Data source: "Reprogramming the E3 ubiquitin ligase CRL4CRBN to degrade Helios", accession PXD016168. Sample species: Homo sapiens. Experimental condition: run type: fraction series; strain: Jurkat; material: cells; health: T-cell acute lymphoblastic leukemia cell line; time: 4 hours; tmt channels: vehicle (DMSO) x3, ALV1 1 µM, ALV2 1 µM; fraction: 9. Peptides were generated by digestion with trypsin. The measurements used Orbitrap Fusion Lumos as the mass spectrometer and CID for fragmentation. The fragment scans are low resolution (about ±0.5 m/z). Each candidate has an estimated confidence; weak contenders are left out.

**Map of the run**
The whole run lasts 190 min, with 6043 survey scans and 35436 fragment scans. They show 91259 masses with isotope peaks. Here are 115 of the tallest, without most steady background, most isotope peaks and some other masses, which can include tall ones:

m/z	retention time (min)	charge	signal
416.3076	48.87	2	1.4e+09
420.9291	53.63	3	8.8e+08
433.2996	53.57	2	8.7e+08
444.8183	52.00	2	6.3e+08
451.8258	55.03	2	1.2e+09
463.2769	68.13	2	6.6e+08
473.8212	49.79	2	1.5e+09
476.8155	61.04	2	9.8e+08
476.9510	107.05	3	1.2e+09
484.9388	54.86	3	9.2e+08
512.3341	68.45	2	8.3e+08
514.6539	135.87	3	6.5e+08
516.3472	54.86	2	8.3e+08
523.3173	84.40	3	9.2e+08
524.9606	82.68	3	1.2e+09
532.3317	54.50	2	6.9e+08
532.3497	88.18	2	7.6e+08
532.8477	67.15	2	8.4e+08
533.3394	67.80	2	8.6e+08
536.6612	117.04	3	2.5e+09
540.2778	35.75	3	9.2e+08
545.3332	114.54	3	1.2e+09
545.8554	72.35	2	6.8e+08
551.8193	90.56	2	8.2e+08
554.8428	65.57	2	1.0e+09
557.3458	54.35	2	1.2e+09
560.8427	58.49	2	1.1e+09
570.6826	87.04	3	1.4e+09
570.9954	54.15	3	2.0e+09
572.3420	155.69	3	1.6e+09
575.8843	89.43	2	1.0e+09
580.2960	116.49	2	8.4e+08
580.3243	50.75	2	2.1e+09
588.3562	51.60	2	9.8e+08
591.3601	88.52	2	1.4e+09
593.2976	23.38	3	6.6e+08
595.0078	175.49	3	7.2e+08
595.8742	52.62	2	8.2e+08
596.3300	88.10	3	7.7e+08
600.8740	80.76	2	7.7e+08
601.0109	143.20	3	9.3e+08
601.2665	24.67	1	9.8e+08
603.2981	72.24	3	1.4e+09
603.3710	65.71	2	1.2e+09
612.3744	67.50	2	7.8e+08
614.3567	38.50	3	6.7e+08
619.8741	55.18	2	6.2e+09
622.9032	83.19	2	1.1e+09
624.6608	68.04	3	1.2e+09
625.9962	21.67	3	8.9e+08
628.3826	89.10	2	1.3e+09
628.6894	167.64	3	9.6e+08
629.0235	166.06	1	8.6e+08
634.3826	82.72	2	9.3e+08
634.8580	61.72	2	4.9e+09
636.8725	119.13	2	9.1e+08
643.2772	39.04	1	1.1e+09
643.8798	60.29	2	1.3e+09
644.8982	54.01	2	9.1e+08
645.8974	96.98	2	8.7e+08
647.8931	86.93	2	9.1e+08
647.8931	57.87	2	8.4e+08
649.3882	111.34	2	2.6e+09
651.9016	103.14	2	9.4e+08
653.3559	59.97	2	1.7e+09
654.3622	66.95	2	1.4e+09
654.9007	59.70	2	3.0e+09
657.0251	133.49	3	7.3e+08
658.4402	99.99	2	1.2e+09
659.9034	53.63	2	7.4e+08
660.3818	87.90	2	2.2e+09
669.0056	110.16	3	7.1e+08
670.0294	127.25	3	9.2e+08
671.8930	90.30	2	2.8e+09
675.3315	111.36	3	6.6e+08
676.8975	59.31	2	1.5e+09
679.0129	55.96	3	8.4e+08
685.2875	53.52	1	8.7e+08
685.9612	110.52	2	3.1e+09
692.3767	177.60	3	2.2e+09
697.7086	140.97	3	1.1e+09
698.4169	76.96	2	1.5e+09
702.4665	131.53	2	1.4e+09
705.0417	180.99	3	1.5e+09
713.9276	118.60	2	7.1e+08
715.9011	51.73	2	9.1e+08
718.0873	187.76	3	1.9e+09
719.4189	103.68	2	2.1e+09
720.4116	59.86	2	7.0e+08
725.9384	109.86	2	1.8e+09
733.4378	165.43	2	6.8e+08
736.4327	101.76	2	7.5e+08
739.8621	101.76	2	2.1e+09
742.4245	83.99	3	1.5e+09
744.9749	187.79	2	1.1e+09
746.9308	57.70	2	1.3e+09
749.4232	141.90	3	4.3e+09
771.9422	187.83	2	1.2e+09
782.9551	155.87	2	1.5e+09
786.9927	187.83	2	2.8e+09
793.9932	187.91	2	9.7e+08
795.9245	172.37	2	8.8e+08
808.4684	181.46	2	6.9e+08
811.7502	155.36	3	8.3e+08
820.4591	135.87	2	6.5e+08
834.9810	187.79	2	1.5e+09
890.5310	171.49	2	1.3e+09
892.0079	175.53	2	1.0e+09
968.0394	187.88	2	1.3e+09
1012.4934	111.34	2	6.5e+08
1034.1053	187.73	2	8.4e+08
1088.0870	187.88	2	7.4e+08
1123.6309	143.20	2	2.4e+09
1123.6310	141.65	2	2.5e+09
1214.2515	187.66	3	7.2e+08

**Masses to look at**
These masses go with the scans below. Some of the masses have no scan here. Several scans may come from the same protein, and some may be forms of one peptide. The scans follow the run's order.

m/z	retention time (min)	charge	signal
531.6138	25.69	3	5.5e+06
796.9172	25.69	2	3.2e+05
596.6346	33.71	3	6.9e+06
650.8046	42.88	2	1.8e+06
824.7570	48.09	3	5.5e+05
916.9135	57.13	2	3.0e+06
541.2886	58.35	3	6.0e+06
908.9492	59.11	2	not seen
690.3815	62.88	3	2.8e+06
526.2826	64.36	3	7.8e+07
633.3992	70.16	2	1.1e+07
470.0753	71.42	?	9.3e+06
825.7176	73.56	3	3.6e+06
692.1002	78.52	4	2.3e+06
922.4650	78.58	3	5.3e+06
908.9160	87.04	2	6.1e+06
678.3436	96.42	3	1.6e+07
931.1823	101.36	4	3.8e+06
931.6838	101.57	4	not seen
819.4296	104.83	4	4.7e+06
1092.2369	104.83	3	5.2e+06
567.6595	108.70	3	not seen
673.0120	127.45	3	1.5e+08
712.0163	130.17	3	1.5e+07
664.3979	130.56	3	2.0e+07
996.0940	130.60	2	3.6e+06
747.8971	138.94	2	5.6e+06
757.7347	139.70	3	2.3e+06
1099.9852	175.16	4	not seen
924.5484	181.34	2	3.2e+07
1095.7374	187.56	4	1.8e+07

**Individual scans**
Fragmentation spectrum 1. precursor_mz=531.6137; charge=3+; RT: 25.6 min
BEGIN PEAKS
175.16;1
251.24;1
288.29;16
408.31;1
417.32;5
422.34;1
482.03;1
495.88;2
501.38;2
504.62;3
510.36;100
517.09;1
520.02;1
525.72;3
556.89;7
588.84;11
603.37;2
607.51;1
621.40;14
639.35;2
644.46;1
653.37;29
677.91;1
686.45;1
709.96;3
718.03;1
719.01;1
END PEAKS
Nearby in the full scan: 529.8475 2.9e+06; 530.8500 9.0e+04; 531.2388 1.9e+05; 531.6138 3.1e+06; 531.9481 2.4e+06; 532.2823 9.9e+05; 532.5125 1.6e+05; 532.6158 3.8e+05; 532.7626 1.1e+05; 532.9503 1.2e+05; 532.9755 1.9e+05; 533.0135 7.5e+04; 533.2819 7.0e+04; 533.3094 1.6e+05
Labelled peaks: 288.29 = y2, 417.32 = y3, 495.88 = b6^2+, 525.72 = precursor-18^3+, 588.84 = b8^2+, 653.37 = b9^2+, 709.96 = b10^2+
Assignment: [+229.1629]-RDLTQM[+15.9949]ADELR
Estimated confidence: confident

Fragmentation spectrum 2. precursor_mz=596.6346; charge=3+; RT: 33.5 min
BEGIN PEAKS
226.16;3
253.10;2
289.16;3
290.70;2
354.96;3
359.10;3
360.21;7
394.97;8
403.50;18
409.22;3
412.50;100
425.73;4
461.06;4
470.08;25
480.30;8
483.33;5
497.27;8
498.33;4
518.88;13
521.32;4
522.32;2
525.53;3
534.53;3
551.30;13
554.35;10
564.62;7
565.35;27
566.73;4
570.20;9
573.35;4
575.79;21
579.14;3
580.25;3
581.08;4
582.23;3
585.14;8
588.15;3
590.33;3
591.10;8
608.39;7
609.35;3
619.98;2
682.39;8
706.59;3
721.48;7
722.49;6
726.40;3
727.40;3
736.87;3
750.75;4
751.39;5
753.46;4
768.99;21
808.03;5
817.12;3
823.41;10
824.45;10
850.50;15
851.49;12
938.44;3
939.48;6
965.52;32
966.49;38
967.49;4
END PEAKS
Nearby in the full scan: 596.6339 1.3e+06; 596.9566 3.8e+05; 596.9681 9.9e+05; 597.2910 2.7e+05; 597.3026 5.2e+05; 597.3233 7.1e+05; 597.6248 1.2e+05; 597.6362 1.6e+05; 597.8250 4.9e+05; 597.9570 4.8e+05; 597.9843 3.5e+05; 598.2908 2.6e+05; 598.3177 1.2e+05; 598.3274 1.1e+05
Labelled peaks: 289.16 = y2, 360.21 = y3, 412.50 = y7^2+, 470.08 = y8^2+, 480.30 = y4-17, 483.33 = b7^2+, 497.27 = y4, 521.32 = b3, 590.33 = b4-18, 608.39 = b4, 609.35 = b4 iso1, 721.48 = b5, 726.40 = y6, 823.41 = y7, 850.50 = b6, 938.44 = y8, 965.52 = b7
Assignment: [+229.1629]-SGFSLEDPQTHANR
Estimated confidence: confident

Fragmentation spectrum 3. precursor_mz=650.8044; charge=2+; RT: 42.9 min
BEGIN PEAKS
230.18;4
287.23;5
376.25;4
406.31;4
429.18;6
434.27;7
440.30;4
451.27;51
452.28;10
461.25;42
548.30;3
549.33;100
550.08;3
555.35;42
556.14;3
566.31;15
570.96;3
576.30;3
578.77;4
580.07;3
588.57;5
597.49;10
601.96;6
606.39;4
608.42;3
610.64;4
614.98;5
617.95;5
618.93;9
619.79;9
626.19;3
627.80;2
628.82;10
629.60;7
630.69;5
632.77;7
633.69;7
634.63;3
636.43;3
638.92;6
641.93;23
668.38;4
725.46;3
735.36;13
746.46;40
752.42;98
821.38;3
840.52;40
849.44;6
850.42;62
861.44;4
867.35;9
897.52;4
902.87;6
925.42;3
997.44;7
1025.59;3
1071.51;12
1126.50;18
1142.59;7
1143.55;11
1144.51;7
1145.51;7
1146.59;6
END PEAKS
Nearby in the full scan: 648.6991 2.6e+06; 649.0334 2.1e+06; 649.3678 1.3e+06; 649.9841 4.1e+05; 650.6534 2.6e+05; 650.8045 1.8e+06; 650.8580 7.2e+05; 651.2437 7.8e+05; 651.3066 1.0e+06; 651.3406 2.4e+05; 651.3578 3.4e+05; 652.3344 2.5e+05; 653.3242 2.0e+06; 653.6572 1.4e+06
Labelled peaks: 287.23 = b1, 406.31 = a2, 451.27 = y3, 452.28 = y3 iso1, 548.30 = y4-18, 549.33 = b3, 566.31 = y4, 606.39 = b4, 641.93 = precursor-18^2+, 735.36 = b5, 752.42 = y6, 849.44 = y7-18, 850.42 = b6, 867.35 = y7, 1126.50 = b8
Assignment: [+229.1629]-GFN[+0.9840]GEDFER
Estimated confidence: confident

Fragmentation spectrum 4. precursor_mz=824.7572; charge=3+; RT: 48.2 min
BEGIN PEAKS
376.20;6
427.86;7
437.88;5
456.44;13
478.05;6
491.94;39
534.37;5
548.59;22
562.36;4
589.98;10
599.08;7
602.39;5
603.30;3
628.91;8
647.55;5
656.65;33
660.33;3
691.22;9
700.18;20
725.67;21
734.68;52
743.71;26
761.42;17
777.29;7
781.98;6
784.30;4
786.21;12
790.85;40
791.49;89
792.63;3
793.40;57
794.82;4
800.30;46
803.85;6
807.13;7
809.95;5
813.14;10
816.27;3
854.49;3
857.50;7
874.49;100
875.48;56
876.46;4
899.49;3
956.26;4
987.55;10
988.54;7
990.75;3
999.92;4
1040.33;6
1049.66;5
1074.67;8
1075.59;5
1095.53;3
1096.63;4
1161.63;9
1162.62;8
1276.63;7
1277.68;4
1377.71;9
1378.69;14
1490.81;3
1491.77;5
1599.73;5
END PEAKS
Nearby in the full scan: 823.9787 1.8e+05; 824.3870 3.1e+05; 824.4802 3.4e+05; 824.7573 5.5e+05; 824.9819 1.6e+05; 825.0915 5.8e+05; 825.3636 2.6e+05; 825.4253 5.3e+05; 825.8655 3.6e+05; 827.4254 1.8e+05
Labelled peaks: 376.20 = y3, 427.86 = b6^2+, 437.88 = y8^2+, 456.44 = b7^2+, 491.94 = b8^2+, 548.59 = b9^2+, 562.36 = y5, 589.98 = b10-18^2+, 599.08 = b10^2+, 602.39 = b4, 656.65 = b11^2+, 700.18 = b12^2+, 734.68 = b13-18^2+, 743.71 = b13^2+, 777.29 = y7, 790.85 = b14-18^2+, 800.30 = b14^2+, 809.95 = y16^2+, 854.49 = b6, 857.50 = y8-17, 874.49 = y8, 875.48 = y8 iso1, 956.26 = b17^2+, 987.55 = y9, 988.54 = y9 iso1, 1074.67 = y10, 1075.59 = y10 iso1, 1095.53 = b9, 1161.63 = y11, 1162.62 = y11 iso1, 1276.63 = y12, 1277.68 = y12 iso1, 1377.71 = y13, 1490.81 = y14
Assignment: [+229.1629]-TTGIHN[+0.9840]GAITDSSLPTNSVSNR
Estimated confidence: probable

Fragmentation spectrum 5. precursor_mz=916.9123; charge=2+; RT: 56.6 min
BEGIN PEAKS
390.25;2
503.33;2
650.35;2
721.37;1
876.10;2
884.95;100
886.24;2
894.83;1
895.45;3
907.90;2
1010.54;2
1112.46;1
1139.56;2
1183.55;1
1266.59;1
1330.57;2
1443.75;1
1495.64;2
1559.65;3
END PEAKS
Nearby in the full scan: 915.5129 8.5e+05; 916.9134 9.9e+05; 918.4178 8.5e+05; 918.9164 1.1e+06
Labelled peaks: 390.25 = b1, 503.33 = b2, 650.35 = b3, 721.37 = b4, 1010.54 = b6, 1112.46 = y9, 1139.56 = b7, 1183.55 = y10, 1330.57 = y11, 1559.65 = b11
Assignment: [+229.1629]-C[+57.0215]IFAC[+57.0215]EEM[+15.9949]SGEVR
Estimated confidence: probable

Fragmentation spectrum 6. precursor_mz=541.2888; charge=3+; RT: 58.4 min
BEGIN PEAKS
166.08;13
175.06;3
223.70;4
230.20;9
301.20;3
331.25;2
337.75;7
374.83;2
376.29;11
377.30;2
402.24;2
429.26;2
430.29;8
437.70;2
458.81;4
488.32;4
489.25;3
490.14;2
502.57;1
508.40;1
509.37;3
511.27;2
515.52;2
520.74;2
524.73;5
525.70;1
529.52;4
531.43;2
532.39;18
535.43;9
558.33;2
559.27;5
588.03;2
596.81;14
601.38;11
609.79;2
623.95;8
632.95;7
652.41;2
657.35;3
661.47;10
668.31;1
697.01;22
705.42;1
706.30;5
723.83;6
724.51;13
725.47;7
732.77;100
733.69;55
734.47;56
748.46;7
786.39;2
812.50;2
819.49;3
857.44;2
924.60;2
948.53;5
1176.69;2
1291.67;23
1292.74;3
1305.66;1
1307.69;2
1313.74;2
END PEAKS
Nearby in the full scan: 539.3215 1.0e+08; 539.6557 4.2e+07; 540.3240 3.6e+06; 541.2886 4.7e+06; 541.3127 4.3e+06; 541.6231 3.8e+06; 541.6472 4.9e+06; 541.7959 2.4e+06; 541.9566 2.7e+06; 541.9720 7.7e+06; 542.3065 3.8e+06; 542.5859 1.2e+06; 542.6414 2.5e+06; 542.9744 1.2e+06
Labelled peaks: 166.08 = y2^2+, 175.06 = y1, 223.70 = y3^2+, 337.75 = y5^2+, 488.32 = b3, 515.52 = b8-18^2+, 535.43 = precursor-18^3+, 558.33 = y4-17, 601.38 = b4, 657.35 = y5-17, 724.51 = b11^2+, 748.46 = b5, 786.39 = y6-17, 819.49 = b6, 948.53 = b7, 1176.69 = b9, 1291.67 = b10, 1292.74 = b10 iso1
Assignment: [+229.1629]-GNSLFAEVEDRR
Estimated confidence: confident

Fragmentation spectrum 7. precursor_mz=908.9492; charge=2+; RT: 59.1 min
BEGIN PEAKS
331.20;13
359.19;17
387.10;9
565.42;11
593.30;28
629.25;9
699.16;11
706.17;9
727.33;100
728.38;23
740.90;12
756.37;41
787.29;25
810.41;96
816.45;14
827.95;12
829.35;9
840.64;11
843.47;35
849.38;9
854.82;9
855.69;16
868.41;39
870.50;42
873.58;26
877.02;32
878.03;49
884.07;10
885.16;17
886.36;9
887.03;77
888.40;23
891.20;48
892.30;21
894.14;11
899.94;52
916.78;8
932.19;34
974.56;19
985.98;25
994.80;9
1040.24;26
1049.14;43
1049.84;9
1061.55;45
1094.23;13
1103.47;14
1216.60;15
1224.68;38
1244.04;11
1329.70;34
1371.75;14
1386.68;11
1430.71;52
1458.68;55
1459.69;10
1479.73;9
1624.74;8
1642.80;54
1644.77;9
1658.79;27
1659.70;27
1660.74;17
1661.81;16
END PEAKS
Labelled peaks: 331.20 = a1, 359.19 = b1, 387.10 = y3, 565.42 = a3, 593.30 = b3, 756.37 = b4, 816.45 = y7, 843.47 = b5, 873.58 = y8, 899.94 = precursor-18^2+, 974.56 = y9, 1061.55 = y10, 1216.60 = b9, 1224.68 = y11, 1329.70 = b10, 1371.75 = y12, 1430.71 = b11, 1458.68 = y13, 1459.69 = y13 iso1, 1624.74 = b13-18, 1642.80 = b13
Assignment: [+229.1629]-ESFYSTGSQLTPDR
Estimated confidence: confident

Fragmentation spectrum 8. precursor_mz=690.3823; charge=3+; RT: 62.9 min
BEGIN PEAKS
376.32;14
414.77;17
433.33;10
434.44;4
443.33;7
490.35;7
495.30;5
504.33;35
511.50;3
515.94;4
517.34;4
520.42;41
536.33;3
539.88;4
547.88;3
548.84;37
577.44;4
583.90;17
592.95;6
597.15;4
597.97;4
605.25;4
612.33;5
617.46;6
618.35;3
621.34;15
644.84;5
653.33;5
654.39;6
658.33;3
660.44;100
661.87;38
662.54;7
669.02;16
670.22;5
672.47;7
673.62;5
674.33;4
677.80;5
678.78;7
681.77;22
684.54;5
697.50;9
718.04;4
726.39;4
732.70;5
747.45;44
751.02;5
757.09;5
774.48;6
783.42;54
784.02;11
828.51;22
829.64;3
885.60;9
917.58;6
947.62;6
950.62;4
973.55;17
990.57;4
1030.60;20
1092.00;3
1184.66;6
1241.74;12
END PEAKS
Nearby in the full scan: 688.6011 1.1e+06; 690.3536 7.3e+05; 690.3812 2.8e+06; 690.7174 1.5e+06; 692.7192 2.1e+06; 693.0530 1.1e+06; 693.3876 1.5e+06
Labelled peaks: 376.32 = y1, 414.77 = y5^2+, 443.33 = y6^2+, 504.33 = y2, 515.94 = b8^2+, 517.34 = b3, 520.42 = y8^2+, 548.84 = y9^2+, 583.90 = b10-18^2+, 592.95 = b10^2+, 617.46 = y3, 621.34 = b11^2+, 661.87 = y11^2+, 726.39 = y12^2+, 747.45 = b5, 774.48 = b14-18^2+, 783.42 = b14^2+, 828.51 = y5, 829.64 = y5 iso1, 885.60 = y6, 973.55 = b7, 1030.60 = b8, 1184.66 = b10, 1241.74 = b11
Assignment: [+229.1629]-SSITEPEGPGGPNIQK[+229.1629]
Estimated confidence: confident

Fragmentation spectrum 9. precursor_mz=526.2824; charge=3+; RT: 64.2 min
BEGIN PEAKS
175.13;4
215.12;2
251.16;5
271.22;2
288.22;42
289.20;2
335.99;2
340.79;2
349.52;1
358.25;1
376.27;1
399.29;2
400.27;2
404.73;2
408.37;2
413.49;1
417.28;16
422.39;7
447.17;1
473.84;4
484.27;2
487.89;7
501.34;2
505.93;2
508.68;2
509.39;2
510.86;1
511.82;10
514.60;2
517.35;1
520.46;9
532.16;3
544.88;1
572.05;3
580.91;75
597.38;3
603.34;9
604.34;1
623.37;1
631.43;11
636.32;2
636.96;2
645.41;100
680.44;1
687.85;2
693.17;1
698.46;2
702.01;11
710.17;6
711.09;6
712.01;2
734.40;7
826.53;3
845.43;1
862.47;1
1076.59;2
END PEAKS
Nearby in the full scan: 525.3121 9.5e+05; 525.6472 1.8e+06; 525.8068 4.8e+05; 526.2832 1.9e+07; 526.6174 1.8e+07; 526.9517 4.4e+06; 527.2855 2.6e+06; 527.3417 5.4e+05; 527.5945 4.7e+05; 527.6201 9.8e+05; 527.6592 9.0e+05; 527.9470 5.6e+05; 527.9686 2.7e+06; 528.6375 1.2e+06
Against scan 1, this peptide measures about 15.99 Da lighter. Shared peaks include that scan's y2 and y3. Shifted by that mass, divided by the ion's charge: that scan's b6^2+ to 487.89, b8^2+ to 580.91, b9^2+ to 645.41, b10^2+ to 702.01.
Labelled peaks: 175.13 = y1, 251.16 = b2^2+, 271.22 = y2-17, 288.22 = y2, 417.28 = y3, 422.39 = b5^2+, 484.27 = b2-17, 487.89 = b6^2+, 501.34 = b2, 520.46 = precursor-18^3+, 532.16 = y4, 580.91 = b8^2+, 597.38 = b3-17, 603.34 = y5, 604.34 = y5 iso1, 636.32 = b9-18^2+, 645.41 = b9^2+, 702.01 = b10^2+, 734.40 = y6, 826.53 = b5-17, 862.47 = y7, 1076.59 = y9
Assignment: [+229.1629]-RDLTQMADELR
Estimated confidence: confident

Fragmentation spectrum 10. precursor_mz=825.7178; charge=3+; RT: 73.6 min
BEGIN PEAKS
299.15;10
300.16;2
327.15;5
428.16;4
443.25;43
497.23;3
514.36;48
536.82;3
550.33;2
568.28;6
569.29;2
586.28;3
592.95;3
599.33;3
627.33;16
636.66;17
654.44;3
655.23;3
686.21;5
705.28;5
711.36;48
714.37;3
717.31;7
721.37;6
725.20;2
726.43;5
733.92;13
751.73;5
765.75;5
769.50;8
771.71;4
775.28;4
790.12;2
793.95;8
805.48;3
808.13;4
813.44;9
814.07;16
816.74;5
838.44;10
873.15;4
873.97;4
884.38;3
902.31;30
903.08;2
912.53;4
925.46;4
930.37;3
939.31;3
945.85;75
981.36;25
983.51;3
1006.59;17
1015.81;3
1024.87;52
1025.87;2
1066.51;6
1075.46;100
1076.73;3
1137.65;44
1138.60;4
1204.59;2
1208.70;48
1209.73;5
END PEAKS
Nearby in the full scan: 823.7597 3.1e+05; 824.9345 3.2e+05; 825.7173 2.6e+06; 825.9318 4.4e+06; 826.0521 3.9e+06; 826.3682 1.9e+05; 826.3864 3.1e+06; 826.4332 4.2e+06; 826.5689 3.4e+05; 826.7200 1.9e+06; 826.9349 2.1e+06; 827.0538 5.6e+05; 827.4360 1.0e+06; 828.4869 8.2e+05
Labelled peaks: 299.15 = a2, 327.15 = b2, 428.16 = b3, 497.23 = b4-18, 568.28 = b5-18, 569.29 = b5-18 iso1, 586.28 = b5, 599.33 = y4, 636.66 = y8^2+, 655.23 = b6-18, 714.37 = y5, 902.31 = y13^2+, 945.85 = y14^2+, 981.36 = y15^2+, 1024.87 = y16^2+, 1075.46 = y17^2+, 1204.59 = b11
Assignment: YYTSASGDEMVSLK[+229.1629]DYC[+57.0215]TR
Estimated confidence: confident

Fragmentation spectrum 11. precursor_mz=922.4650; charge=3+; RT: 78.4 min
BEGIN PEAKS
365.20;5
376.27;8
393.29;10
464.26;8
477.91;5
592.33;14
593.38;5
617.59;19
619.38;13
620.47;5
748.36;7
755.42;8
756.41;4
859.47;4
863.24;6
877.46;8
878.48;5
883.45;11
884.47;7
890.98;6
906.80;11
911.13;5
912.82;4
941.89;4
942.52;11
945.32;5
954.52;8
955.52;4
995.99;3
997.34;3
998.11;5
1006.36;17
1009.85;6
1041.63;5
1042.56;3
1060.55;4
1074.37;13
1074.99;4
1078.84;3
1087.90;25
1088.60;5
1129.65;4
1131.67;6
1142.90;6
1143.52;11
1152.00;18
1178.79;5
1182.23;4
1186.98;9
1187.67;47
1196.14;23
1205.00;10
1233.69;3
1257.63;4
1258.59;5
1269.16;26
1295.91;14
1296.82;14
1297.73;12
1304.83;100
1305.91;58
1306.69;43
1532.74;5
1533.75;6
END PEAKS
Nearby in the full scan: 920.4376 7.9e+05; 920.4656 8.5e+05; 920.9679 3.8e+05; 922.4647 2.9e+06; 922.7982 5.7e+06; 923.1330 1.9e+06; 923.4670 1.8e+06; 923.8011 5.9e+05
Labelled peaks: 365.20 = a1, 376.27 = y1, 393.29 = b1, 464.26 = b2, 592.33 = b3, 593.38 = b3 iso1, 617.59 = y8^2+, 619.38 = y3, 620.47 = y3 iso1, 748.36 = y4, 755.42 = b4, 756.41 = b4 iso1, 859.47 = y5-18, 863.24 = y12^2+, 877.46 = y5, 878.48 = y5 iso1, 883.45 = b5, 884.47 = b5 iso1, 906.80 = y13^2+, 941.89 = y14^2+, 954.52 = b6, 955.52 = b6 iso1, 1006.36 = y15^2+, 1041.63 = b7, 1042.56 = b7 iso1, 1074.37 = b16^2+, 1087.90 = y16^2+, 1129.65 = y7-17, 1152.00 = y17^2+, 1233.69 = y8, 1257.63 = b9-18, 1258.59 = b9-17, 1532.74 = b11, 1533.75 = b11 iso1
Assignment: [+229.1629]-YAQYQASSFQESLREENEK[+229.1629]
Estimated confidence: confident

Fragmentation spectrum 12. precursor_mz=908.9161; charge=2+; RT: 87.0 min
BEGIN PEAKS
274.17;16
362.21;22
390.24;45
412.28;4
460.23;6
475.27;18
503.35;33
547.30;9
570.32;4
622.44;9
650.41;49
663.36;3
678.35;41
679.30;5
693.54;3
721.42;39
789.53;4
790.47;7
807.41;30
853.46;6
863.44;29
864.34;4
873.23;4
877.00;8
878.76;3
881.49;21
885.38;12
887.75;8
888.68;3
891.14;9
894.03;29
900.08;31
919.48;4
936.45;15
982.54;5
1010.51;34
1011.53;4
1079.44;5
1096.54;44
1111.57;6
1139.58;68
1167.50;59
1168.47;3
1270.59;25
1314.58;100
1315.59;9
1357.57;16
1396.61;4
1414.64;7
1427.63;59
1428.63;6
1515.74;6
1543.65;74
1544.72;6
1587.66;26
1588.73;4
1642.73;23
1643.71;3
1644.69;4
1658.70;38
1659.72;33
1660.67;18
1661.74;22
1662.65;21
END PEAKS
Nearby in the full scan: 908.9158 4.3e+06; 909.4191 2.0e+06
Relative to scan 5, the neutral mass is about 15.99 Da lighter. The peaks in common include scan 5's b1, b2, b3, b4, b6 and b7. Moved by the same mass: scan 5's b11 to 1543.65, y9 to 1096.54, y10 to 1167.50, y11 to 1314.58.
Labelled peaks: 274.17 = y2, 362.21 = a1, 390.24 = b1, 460.23 = y4, 475.27 = a2, 503.35 = b2, 547.30 = y5, 622.44 = a3, 650.41 = b3, 678.35 = y6, 679.30 = y6 iso1, 693.54 = a4, 721.42 = b4, 789.53 = y7-18, 790.47 = y7-17, 807.41 = y7, 853.46 = a5, 863.44 = b5-18, 864.34 = b5-18 iso1, 881.49 = b5, 900.08 = precursor-18^2+, 919.48 = y8-17, 936.45 = y8, 982.54 = a6, 1010.51 = b6, 1011.53 = b6 iso1, 1079.44 = y9-17, 1096.54 = y9, 1111.57 = a7, 1139.58 = b7, 1167.50 = y10, 1168.47 = y10 iso1, 1270.59 = b8, 1314.58 = y11, 1315.59 = y11 iso1, 1357.57 = b9, 1396.61 = b10-18, 1414.64 = b10, 1427.63 = y12, 1428.63 = y12 iso1, 1515.74 = a11, 1543.65 = b11, 1544.72 = b11 iso1, 1642.73 = b12, 1643.71 = b12 iso1
Assignment: [+229.1629]-C[+57.0215]IFAC[+57.0215]EEMSGEVR
Estimated confidence: confident

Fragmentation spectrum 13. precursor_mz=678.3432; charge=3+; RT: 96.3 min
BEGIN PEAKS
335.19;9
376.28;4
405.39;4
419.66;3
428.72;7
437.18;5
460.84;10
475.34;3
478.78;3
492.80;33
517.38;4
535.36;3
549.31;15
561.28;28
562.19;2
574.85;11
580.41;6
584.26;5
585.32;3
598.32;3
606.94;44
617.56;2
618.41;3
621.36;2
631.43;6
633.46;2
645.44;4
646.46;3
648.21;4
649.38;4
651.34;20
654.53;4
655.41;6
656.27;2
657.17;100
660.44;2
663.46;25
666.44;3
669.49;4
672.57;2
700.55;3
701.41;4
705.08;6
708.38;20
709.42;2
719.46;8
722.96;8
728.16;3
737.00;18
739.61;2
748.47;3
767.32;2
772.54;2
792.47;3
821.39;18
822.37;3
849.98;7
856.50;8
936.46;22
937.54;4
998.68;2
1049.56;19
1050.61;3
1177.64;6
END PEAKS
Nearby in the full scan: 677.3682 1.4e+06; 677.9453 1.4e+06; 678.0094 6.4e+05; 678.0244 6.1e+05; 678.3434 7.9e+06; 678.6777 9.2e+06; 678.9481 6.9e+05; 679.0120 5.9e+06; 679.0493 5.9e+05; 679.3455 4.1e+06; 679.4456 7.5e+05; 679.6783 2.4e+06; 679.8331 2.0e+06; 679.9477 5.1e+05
Labelled peaks: 335.19 = y2, 492.80 = b6^2+, 549.31 = b7^2+, 561.28 = y4, 562.19 = y4 iso1, 606.94 = b8^2+, 618.41 = b3, 663.46 = b9^2+, 701.41 = b4-18, 708.38 = y5, 709.42 = y5 iso1, 719.46 = b4, 737.00 = b10^2+, 821.39 = y6, 822.37 = y6 iso1, 849.98 = b12^2+, 856.50 = b5, 936.46 = y7, 937.54 = y7 iso1, 1049.56 = y8, 1050.61 = y8 iso1, 1177.64 = y9
Assignment: [+229.1629]-M[+15.9949]QLTHQLDLFPEC[+57.0215]R
Estimated confidence: confident

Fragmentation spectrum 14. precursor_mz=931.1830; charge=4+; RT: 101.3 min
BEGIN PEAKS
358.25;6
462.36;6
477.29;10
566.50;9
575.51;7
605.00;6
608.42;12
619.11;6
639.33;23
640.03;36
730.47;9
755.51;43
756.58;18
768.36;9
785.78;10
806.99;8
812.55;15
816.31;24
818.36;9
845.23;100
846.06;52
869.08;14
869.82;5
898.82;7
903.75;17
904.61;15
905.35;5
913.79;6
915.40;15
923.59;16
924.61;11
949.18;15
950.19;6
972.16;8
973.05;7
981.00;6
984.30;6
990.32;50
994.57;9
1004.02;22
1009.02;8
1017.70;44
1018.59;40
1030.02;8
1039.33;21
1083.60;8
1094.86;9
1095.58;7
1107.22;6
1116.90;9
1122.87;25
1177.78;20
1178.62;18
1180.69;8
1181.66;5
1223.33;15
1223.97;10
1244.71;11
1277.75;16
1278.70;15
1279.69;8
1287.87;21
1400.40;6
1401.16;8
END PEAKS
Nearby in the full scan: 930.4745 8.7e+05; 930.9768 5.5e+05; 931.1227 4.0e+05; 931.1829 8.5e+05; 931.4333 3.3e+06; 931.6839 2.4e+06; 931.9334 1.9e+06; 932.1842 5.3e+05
Labelled peaks: 358.25 = b1, 462.36 = y6^2+, 477.29 = y2, 575.51 = b8^2+, 608.42 = y3, 619.11 = b9^2+, 639.33 = y9^2+, 755.51 = y4, 756.58 = y4 iso1, 812.55 = b12^2+, 845.23 = y13^2+, 869.08 = b13^2+, 913.79 = y14^2+, 915.40 = b6, 923.59 = y6, 924.61 = y6 iso1, 949.18 = b14^2+, 994.57 = b7-18, 1017.70 = b15^2+, 1083.60 = y7, 1094.86 = b17^2+, 1180.69 = y8, 1181.66 = y8 iso1, 1223.33 = b19^2+, 1277.75 = y9, 1278.70 = y9 iso1, 1400.40 = b22^2+
Assignment: [+229.1629]-QPGQDC[+57.0215]PHSC[+57.0215]NLLC[+57.0215]HPGPC[+57.0215]PPC[+57.0215]PAFMTK[+229.1629]
Estimated confidence: confident

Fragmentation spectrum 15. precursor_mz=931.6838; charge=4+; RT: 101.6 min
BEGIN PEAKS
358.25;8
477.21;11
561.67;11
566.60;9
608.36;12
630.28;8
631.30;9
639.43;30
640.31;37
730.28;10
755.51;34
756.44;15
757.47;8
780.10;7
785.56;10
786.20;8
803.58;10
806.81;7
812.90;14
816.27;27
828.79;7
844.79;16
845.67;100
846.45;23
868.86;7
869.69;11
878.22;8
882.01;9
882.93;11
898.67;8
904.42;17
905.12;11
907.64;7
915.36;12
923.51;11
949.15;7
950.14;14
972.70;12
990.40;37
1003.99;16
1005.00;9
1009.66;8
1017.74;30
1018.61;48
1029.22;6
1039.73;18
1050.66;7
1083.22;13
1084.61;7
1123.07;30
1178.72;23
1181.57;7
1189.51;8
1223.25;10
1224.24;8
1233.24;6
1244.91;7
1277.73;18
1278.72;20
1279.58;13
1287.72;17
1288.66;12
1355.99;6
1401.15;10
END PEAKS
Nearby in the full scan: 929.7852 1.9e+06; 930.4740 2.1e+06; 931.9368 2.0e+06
Labelled peaks: 358.25 = b1, 477.21 = y2, 608.36 = y3, 639.43 = y9^2+, 640.31 = b4, 730.28 = b17^3+, 755.51 = y4, 756.44 = y4 iso1, 868.86 = b13^2+, 904.42 = y21^3+ or y14-18^2+, 915.36 = b6, 923.51 = y6, 949.15 = b14^2+, 1017.74 = b15^2+, 1223.25 = b19^2+, 1277.73 = y9, 1355.99 = y21^2+
Assignment: [+229.1629]-QPGQDC[+57.0215]PHSC[+57.0215]NLLC[+57.0215]HPGPC[+57.0215]PPC[+57.0215]PAFMTK[+229.1629] isolated at M+2
Estimated confidence: likely
Close rivals: [+229.1629]-QPGQDC[+57.0215]PHSC[+57.0215]N[+0.9840]LLC[+57.0215]HPGPC[+57.0215]PPC[+57.0215]PAFMTK[+229.1629] isolated at M+1 (unlikely)

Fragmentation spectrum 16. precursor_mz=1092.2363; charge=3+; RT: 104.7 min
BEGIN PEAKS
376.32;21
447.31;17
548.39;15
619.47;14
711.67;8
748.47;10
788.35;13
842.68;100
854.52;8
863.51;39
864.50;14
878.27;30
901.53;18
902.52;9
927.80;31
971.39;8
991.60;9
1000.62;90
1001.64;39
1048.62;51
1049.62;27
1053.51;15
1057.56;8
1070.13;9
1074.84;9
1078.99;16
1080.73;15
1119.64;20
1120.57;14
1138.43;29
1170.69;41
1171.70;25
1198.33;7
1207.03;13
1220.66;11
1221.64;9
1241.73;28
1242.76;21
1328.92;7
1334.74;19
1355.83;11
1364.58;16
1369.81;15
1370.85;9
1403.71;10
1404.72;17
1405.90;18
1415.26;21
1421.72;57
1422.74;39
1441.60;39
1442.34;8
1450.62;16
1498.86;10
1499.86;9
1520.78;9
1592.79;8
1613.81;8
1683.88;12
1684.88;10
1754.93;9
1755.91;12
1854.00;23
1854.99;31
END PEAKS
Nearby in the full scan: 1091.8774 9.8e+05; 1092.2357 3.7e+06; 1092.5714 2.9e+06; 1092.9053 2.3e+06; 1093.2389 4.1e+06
Labelled peaks: 376.32 = y1, 447.31 = y2, 548.39 = y3, 619.47 = y4, 711.67 = y12^2+, 748.47 = y5, 788.35 = b6, 842.68 = b15^2+, 863.51 = y6, 864.50 = y6 iso1, 878.27 = b16^2+, 901.53 = b7, 902.52 = b7 iso1, 927.80 = b17^2+, 971.39 = b18^2+, 991.60 = y7, 1000.62 = b8, 1001.64 = b8 iso1, 1048.62 = y8, 1049.62 = y8 iso1, 1053.51 = y19^2+, 1057.56 = b9, 1078.99 = b20^2+, 1119.64 = y9, 1120.57 = y9 iso1, 1138.43 = y21^2+, 1170.69 = b10, 1171.70 = b10 iso1, 1207.03 = b23^2+, 1220.66 = y10, 1221.64 = y10 iso1, 1241.73 = b11, 1242.76 = b11 iso1, 1328.92 = b25^2+, 1334.74 = y11, 1364.58 = b26^2+, 1369.81 = b12, 1370.85 = b12 iso1, 1403.71 = y12-18, 1404.72 = y12-17, 1405.90 = b27-18^2+, 1421.72 = y12, 1422.74 = y12 iso1, 1450.62 = b28^2+, 1498.86 = b13, 1499.86 = b13 iso1, 1520.78 = y13, 1683.88 = b15, 1684.88 = b15 iso1, 1754.93 = b16, 1755.91 = b16 iso1, 1854.00 = b17, 1854.99 = b17 iso1
Assignment: [+229.1629]-NTGSAQLVGLAQENAAVSNTAGQDEATAK[+229.1629]
Estimated confidence: confident

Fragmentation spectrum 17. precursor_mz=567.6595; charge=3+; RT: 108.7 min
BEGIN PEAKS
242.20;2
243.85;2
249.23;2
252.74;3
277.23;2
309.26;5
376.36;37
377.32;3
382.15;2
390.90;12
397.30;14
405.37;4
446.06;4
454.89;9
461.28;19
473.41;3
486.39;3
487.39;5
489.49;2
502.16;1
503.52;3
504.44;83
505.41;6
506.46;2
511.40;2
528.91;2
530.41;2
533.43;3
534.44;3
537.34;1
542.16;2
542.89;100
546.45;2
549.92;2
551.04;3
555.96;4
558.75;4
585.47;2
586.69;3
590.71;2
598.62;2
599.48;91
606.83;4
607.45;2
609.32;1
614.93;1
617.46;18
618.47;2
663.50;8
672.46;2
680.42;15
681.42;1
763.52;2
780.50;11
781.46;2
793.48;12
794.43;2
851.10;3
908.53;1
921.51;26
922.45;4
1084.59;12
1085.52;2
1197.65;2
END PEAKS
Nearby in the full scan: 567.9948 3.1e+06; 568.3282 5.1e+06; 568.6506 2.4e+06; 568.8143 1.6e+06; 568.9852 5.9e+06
Labelled peaks: 252.74 = y2^2+, 309.26 = y3^2+, 376.36 = y1, 377.32 = y1 iso1, 390.90 = y4^2+, 397.30 = b5^2+, 454.89 = y5^2+, 461.28 = b6^2+, 486.39 = y2-18, 487.39 = y2-17, 504.44 = y2, 505.41 = y2 iso1, 511.40 = y6^2+, 542.89 = b7^2+, 599.48 = b8^2+ or y3-18, 609.32 = b3, 617.46 = y3, 618.47 = y3 iso1, 663.50 = b9^2+, 680.42 = b4, 681.42 = b4 iso1, 780.50 = y4, 781.46 = y4 iso1, 793.48 = b5, 794.43 = b5 iso1, 908.53 = y5, 921.51 = b6, 922.45 = b6 iso1, 1084.59 = b7, 1085.52 = b7 iso1, 1197.65 = b8
Assignment: [+229.1629]-ESYAIQYLQK[+229.1629]
Estimated confidence: confident

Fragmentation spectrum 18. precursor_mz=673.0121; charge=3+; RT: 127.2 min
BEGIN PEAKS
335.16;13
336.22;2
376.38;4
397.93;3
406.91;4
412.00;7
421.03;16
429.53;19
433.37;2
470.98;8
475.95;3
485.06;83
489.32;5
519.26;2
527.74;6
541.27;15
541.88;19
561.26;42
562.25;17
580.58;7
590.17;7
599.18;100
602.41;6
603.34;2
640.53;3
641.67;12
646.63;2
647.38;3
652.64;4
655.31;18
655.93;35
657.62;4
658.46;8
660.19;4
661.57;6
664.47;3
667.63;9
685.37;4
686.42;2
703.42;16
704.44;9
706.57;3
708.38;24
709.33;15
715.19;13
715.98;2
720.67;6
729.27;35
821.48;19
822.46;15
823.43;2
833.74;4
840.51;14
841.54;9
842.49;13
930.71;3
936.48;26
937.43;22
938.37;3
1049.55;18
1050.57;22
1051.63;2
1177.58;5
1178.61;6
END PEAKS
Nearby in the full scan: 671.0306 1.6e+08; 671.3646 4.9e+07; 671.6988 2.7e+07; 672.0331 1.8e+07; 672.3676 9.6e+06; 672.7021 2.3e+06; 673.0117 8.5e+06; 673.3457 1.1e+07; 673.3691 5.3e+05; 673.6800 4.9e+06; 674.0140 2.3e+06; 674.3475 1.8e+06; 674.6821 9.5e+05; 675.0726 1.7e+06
Relative to scan 13, this peptide measures about 15.99 Da lighter. Recurring here: scan 13's y2, y4, y5, y6, y7, y8 and y9. Shifted by that mass, divided by the ion's charge: that scan's b3 to 602.41, b4 to 703.42, b5 to 840.51, b6^2+ to 485.06, b7^2+ to 541.27.
Labelled peaks: 335.16 = y2, 421.03 = b5^2+, 485.06 = b6^2+, 489.32 = b2, 541.27 = b7^2+, 561.26 = y4, 562.25 = y4 iso1, 599.18 = b8^2+, 602.41 = b3, 603.34 = b3 iso1, 655.31 = b9^2+, 685.37 = b4-18, 703.42 = b4, 704.44 = b4 iso1, 708.38 = y5, 729.27 = b10^2+, 821.48 = y6, 840.51 = b5, 841.54 = b5 iso1, 936.48 = y7, 1049.55 = y8, 1177.58 = y9
Assignment: [+229.1629]-MQLTHQLDLFPEC[+57.0215]R
Estimated confidence: confident

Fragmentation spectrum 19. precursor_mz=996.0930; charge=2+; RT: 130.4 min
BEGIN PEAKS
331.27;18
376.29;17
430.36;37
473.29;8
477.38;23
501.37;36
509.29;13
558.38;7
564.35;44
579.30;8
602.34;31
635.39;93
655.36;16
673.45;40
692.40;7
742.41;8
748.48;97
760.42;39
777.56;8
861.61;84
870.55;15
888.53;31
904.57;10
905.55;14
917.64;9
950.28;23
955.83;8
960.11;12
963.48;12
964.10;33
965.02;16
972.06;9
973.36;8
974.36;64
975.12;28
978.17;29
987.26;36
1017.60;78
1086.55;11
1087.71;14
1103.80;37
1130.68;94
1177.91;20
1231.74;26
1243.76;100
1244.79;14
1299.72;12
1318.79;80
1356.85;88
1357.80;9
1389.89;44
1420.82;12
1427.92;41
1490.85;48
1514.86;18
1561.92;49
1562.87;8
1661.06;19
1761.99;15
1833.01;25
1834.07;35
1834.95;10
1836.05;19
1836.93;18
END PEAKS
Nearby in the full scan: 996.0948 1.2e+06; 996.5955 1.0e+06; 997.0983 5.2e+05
Labelled peaks: 331.27 = b1, 376.29 = y1, 430.36 = b2, 473.29 = a3, 477.38 = y2, 501.37 = b3, 564.35 = y3, 602.34 = b4, 635.39 = y4, 655.36 = b5-18, 673.45 = b5, 742.41 = b6-18, 748.48 = y5, 760.42 = b6, 861.61 = y6, 870.55 = b7-18, 888.53 = b7, 987.26 = precursor-18^2+, 1017.60 = b8, 1103.80 = y8, 1130.68 = b9, 1231.74 = y9, 1243.76 = b10, 1244.79 = b10 iso1, 1318.79 = y10, 1356.85 = b11, 1357.80 = b11 iso1, 1389.89 = y11, 1427.92 = b12, 1490.85 = y12, 1514.86 = b13, 1561.92 = y13, 1562.87 = y13 iso1, 1661.06 = y14
Assignment: [+229.1629]-TVATASQEIIIASTK[+229.1629]
Estimated confidence: confident

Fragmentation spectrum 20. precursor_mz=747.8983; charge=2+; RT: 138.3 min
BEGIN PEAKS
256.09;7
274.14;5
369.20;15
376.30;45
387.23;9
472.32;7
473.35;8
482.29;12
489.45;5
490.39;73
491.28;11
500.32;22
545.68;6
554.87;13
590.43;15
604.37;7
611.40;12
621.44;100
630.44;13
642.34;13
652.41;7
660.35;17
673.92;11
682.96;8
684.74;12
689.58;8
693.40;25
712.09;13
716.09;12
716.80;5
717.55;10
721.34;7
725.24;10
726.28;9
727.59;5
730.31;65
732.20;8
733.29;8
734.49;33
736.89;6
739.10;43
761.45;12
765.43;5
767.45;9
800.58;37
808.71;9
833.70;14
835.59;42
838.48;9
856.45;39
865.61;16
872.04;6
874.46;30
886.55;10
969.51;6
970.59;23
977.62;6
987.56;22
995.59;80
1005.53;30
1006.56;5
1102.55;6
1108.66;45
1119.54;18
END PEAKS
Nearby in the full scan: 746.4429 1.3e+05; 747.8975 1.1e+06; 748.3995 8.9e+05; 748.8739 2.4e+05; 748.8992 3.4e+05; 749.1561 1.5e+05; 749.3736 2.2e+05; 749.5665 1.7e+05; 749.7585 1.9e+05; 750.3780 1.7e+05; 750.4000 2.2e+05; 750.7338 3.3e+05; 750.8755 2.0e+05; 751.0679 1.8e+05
Labelled peaks: 256.09 = b3-18, 274.14 = b3, 369.20 = b4-18, 376.30 = y1, 387.23 = b4, 473.35 = y2-17, 482.29 = b5-18, 489.45 = y6-18^2+, 490.39 = y2, 491.28 = y2 iso1, 500.32 = b5, 554.87 = y7^2+, 604.37 = y3-17, 611.40 = y8^2+, 621.44 = y3, 642.34 = b6-18, 660.35 = b6, 717.55 = y4-17, 734.49 = y4, 739.10 = precursor-18^2+, 761.45 = b7, 835.59 = y5, 856.45 = b8-18, 874.46 = b8, 987.56 = b9-18, 995.59 = y6, 1005.53 = b9, 1006.56 = b9 iso1, 1102.55 = b10-17, 1108.66 = y7, 1119.54 = b10
Assignment: DGTILC[+57.0215]TLMNK[+229.1629]
Estimated confidence: confident

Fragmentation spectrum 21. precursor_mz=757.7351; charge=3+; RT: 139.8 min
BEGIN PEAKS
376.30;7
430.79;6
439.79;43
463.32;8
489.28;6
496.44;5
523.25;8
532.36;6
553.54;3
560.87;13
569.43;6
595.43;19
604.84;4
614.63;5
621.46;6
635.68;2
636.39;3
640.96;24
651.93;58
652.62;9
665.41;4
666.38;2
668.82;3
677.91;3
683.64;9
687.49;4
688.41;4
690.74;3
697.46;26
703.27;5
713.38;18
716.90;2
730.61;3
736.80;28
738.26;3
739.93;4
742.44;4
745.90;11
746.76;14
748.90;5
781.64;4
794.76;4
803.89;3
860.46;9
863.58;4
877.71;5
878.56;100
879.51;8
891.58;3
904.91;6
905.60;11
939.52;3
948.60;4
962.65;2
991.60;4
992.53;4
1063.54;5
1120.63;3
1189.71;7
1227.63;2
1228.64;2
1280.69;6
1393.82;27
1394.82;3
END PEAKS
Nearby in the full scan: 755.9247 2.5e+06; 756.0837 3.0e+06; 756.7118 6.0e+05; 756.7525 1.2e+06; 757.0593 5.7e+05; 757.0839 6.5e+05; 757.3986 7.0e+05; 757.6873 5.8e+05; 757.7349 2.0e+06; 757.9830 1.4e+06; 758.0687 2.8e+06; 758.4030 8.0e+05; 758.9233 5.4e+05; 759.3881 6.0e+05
Labelled peaks: 376.30 = y1, 439.79 = y6^2+, 463.32 = y2, 532.36 = b9^2+, 560.87 = b10^2+, 604.84 = y9^2+, 621.46 = y4, 683.64 = y11^2+, 687.49 = b5, 688.41 = b12-18^2+, 697.46 = b12^2+, 745.90 = b13^2+, 860.46 = y6-18, 878.56 = y6, 879.51 = y6 iso1, 905.60 = b7, 939.52 = b17-18^2+, 948.60 = b17^2+, 991.60 = y7, 1120.63 = b10, 1280.69 = b11, 1393.82 = b12, 1394.82 = b12 iso1
Assignment: [+229.1629]-LLSSGAFSAGC[+57.0215]IPC[+57.0215]GTSK[+229.1629]
Estimated confidence: confident

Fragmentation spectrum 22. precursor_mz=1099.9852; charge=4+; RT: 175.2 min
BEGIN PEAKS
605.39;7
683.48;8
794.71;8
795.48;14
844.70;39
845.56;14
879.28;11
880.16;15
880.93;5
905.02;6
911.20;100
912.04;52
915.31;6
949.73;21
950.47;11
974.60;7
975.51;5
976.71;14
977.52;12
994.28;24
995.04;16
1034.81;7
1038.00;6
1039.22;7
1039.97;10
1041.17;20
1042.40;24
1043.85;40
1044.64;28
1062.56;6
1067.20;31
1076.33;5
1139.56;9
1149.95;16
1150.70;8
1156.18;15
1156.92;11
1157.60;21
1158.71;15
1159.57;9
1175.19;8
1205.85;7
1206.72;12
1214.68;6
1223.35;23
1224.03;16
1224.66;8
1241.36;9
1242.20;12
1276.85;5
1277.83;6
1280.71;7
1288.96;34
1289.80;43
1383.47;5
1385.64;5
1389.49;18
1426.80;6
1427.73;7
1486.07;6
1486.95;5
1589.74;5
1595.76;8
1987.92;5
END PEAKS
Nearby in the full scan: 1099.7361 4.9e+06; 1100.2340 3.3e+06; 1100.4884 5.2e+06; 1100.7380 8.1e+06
Labelled peaks: 683.48 = b5, 911.20 = y16^2+, 976.71 = y17^2+, 1041.17 = y18^2+, 1042.40 = b8, 1043.85 = b19^2+, 1139.56 = b9-18, 1156.18 = y20^2+, 1157.60 = b9, 1205.85 = y21^2+, 1223.35 = b22^2+, 1241.36 = y22^2+, 1276.85 = y23^2+, 1288.96 = b23^2+, 1385.64 = b25^2+, 1426.80 = b12, 1486.07 = y27^2+
Assignment: [+229.1629]-LGLGIDEDDPTADDTSAAVTEEMPPLEGDDDTSRM[+15.9949]EEVD isolated at M+1
Estimated confidence: unlikely

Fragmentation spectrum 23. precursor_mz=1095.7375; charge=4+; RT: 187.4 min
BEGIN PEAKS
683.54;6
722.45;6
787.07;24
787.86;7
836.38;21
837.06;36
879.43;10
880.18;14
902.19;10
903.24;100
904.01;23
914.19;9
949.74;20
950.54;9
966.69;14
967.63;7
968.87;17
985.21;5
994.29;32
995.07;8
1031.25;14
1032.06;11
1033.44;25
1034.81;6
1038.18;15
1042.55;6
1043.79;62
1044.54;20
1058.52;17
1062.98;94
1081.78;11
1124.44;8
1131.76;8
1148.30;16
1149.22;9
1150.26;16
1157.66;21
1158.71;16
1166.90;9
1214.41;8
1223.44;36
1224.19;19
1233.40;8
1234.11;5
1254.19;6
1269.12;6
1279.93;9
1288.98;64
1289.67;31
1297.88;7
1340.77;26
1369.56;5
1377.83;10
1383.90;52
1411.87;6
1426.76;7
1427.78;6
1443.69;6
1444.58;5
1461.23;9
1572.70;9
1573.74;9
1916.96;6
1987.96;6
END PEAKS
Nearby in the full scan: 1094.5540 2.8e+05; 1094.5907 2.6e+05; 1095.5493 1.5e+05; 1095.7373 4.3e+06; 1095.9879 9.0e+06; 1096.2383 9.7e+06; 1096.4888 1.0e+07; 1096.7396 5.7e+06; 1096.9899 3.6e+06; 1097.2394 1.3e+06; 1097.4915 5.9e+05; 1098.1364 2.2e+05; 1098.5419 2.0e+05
Labelled peaks: 683.54 = b5, 879.43 = b15^2+, 903.24 = y16^2+, 994.29 = b18^2+, 1042.55 = b8, 1043.79 = b19^2+, 1148.30 = y20^2+, 1157.66 = b9, 1223.44 = b22^2+, 1233.40 = y22^2+, 1288.98 = b23^2+, 1426.76 = b12, 1427.78 = b12 iso1
Assignment: [+229.1629]-LGLGIDEDDPTADDTSAAVTEEMPPLEGDDDTSRMEEVD
Estimated confidence: probable

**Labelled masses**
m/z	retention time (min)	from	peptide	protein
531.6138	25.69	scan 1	[+229.1629]-RDLTQM[+15.9949]ADELR	NAA10
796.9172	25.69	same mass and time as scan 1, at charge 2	[+229.1629]-RDLTQM[+15.9949]ADELR	NAA10
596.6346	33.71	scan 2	[+229.1629]-SGFSLEDPQTHANR	HSP90AA1
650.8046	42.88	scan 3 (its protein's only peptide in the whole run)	[+229.1629]-GFN[+0.9840]GEDFER	CNST (rests on one peptide)
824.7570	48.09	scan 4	[+229.1629]-TTGIHN[+0.9840]GAITDSSLPTNSVSNR	UTY
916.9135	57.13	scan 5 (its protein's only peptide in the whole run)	[+229.1629]-C[+57.0215]IFAC[+57.0215]EEM[+15.9949]SGEVR	CHUK (rests on one peptide)
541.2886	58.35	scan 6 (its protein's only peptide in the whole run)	[+229.1629]-GNSLFAEVEDRR	SPDL1 (rests on one peptide)
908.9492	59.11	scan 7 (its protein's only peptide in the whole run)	[+229.1629]-ESFYSTGSQLTPDR	RORC (rests on one peptide)
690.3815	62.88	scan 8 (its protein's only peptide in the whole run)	[+229.1629]-SSITEPEGPGGPNIQK[+229.1629]	PPP1R13B (rests on one peptide)
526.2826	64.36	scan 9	[+229.1629]-RDLTQMADELR	NAA10
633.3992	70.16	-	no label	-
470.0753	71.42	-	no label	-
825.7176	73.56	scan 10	YYTSASGDEMVSLK[+229.1629]DYC[+57.0215]TR	HSP90AA1
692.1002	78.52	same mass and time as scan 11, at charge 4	[+229.1629]-YAQYQASSFQESLREENEK[+229.1629]	UTY (or a close relative)
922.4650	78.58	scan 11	[+229.1629]-YAQYQASSFQESLREENEK[+229.1629]	UTY (or a close relative)
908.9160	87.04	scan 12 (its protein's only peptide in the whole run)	[+229.1629]-C[+57.0215]IFAC[+57.0215]EEMSGEVR	CHUK (rests on one peptide)
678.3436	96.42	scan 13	[+229.1629]-M[+15.9949]QLTHQLDLFPEC[+57.0215]R	TPRKB
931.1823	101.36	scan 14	[+229.1629]-QPGQDC[+57.0215]PHSC[+57.0215]NLLC[+57.0215]HPGPC[+57.0215]PPC[+57.0215]PAFMTK[+229.1629]	NFX1
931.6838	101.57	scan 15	[+229.1629]-QPGQDC[+57.0215]PHSC[+57.0215]NLLC[+57.0215]HPGPC[+57.0215]PPC[+57.0215]PAFMTK[+229.1629] isolated at M+2 (uncertain)	NFX1
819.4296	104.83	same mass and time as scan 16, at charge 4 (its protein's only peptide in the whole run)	[+229.1629]-NTGSAQLVGLAQENAAVSNTAGQDEATAK[+229.1629]	PPP1R21 (rests on one peptide)
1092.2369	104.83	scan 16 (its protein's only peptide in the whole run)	[+229.1629]-NTGSAQLVGLAQENAAVSNTAGQDEATAK[+229.1629]	PPP1R21 (rests on one peptide)
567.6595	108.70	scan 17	[+229.1629]-ESYAIQYLQK[+229.1629]	UTY (or a close relative)
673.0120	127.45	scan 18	[+229.1629]-MQLTHQLDLFPEC[+57.0215]R	TPRKB
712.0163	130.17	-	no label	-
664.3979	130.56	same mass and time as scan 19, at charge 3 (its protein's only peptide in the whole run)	[+229.1629]-TVATASQEIIIASTK[+229.1629]	NFATC3 (rests on one peptide)
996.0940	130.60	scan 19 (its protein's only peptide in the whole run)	[+229.1629]-TVATASQEIIIASTK[+229.1629]	NFATC3 (rests on one peptide)
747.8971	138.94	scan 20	DGTILC[+57.0215]TLMNK[+229.1629]	CNN2
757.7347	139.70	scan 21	[+229.1629]-LLSSGAFSAGC[+57.0215]IPC[+57.0215]GTSK[+229.1629]	UTY
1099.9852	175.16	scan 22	[+229.1629]-LGLGIDEDDPTADDTSAAVTEEMPPLEGDDDTSRM[+15.9949]EEVD isolated at M+1 (only a guess)	HSP90AA1, if the peptide is right
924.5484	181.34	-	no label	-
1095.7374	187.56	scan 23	[+229.1629]-LGLGIDEDDPTADDTSAAVTEEMPPLEGDDDTSRMEEVD	HSP90AA1

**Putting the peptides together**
- Scans 2, 10 and 23: 3 peptides of Heat shock protein HSP 90-alpha (HSP90AA1, P07900). These scans cover residues 465-483, 674-687 and 694-732 of its 732 residues. Scan 22 may belong here too.
- Scans 4, 11, 17 and 21: 4 peptides of Histone demethylase UTY (UTY, O14607). These scans cover residues 263-272, 469-490, 515-532 and 982-1000 of its 1347 residues. 2 of the peptides could also come from a close relative.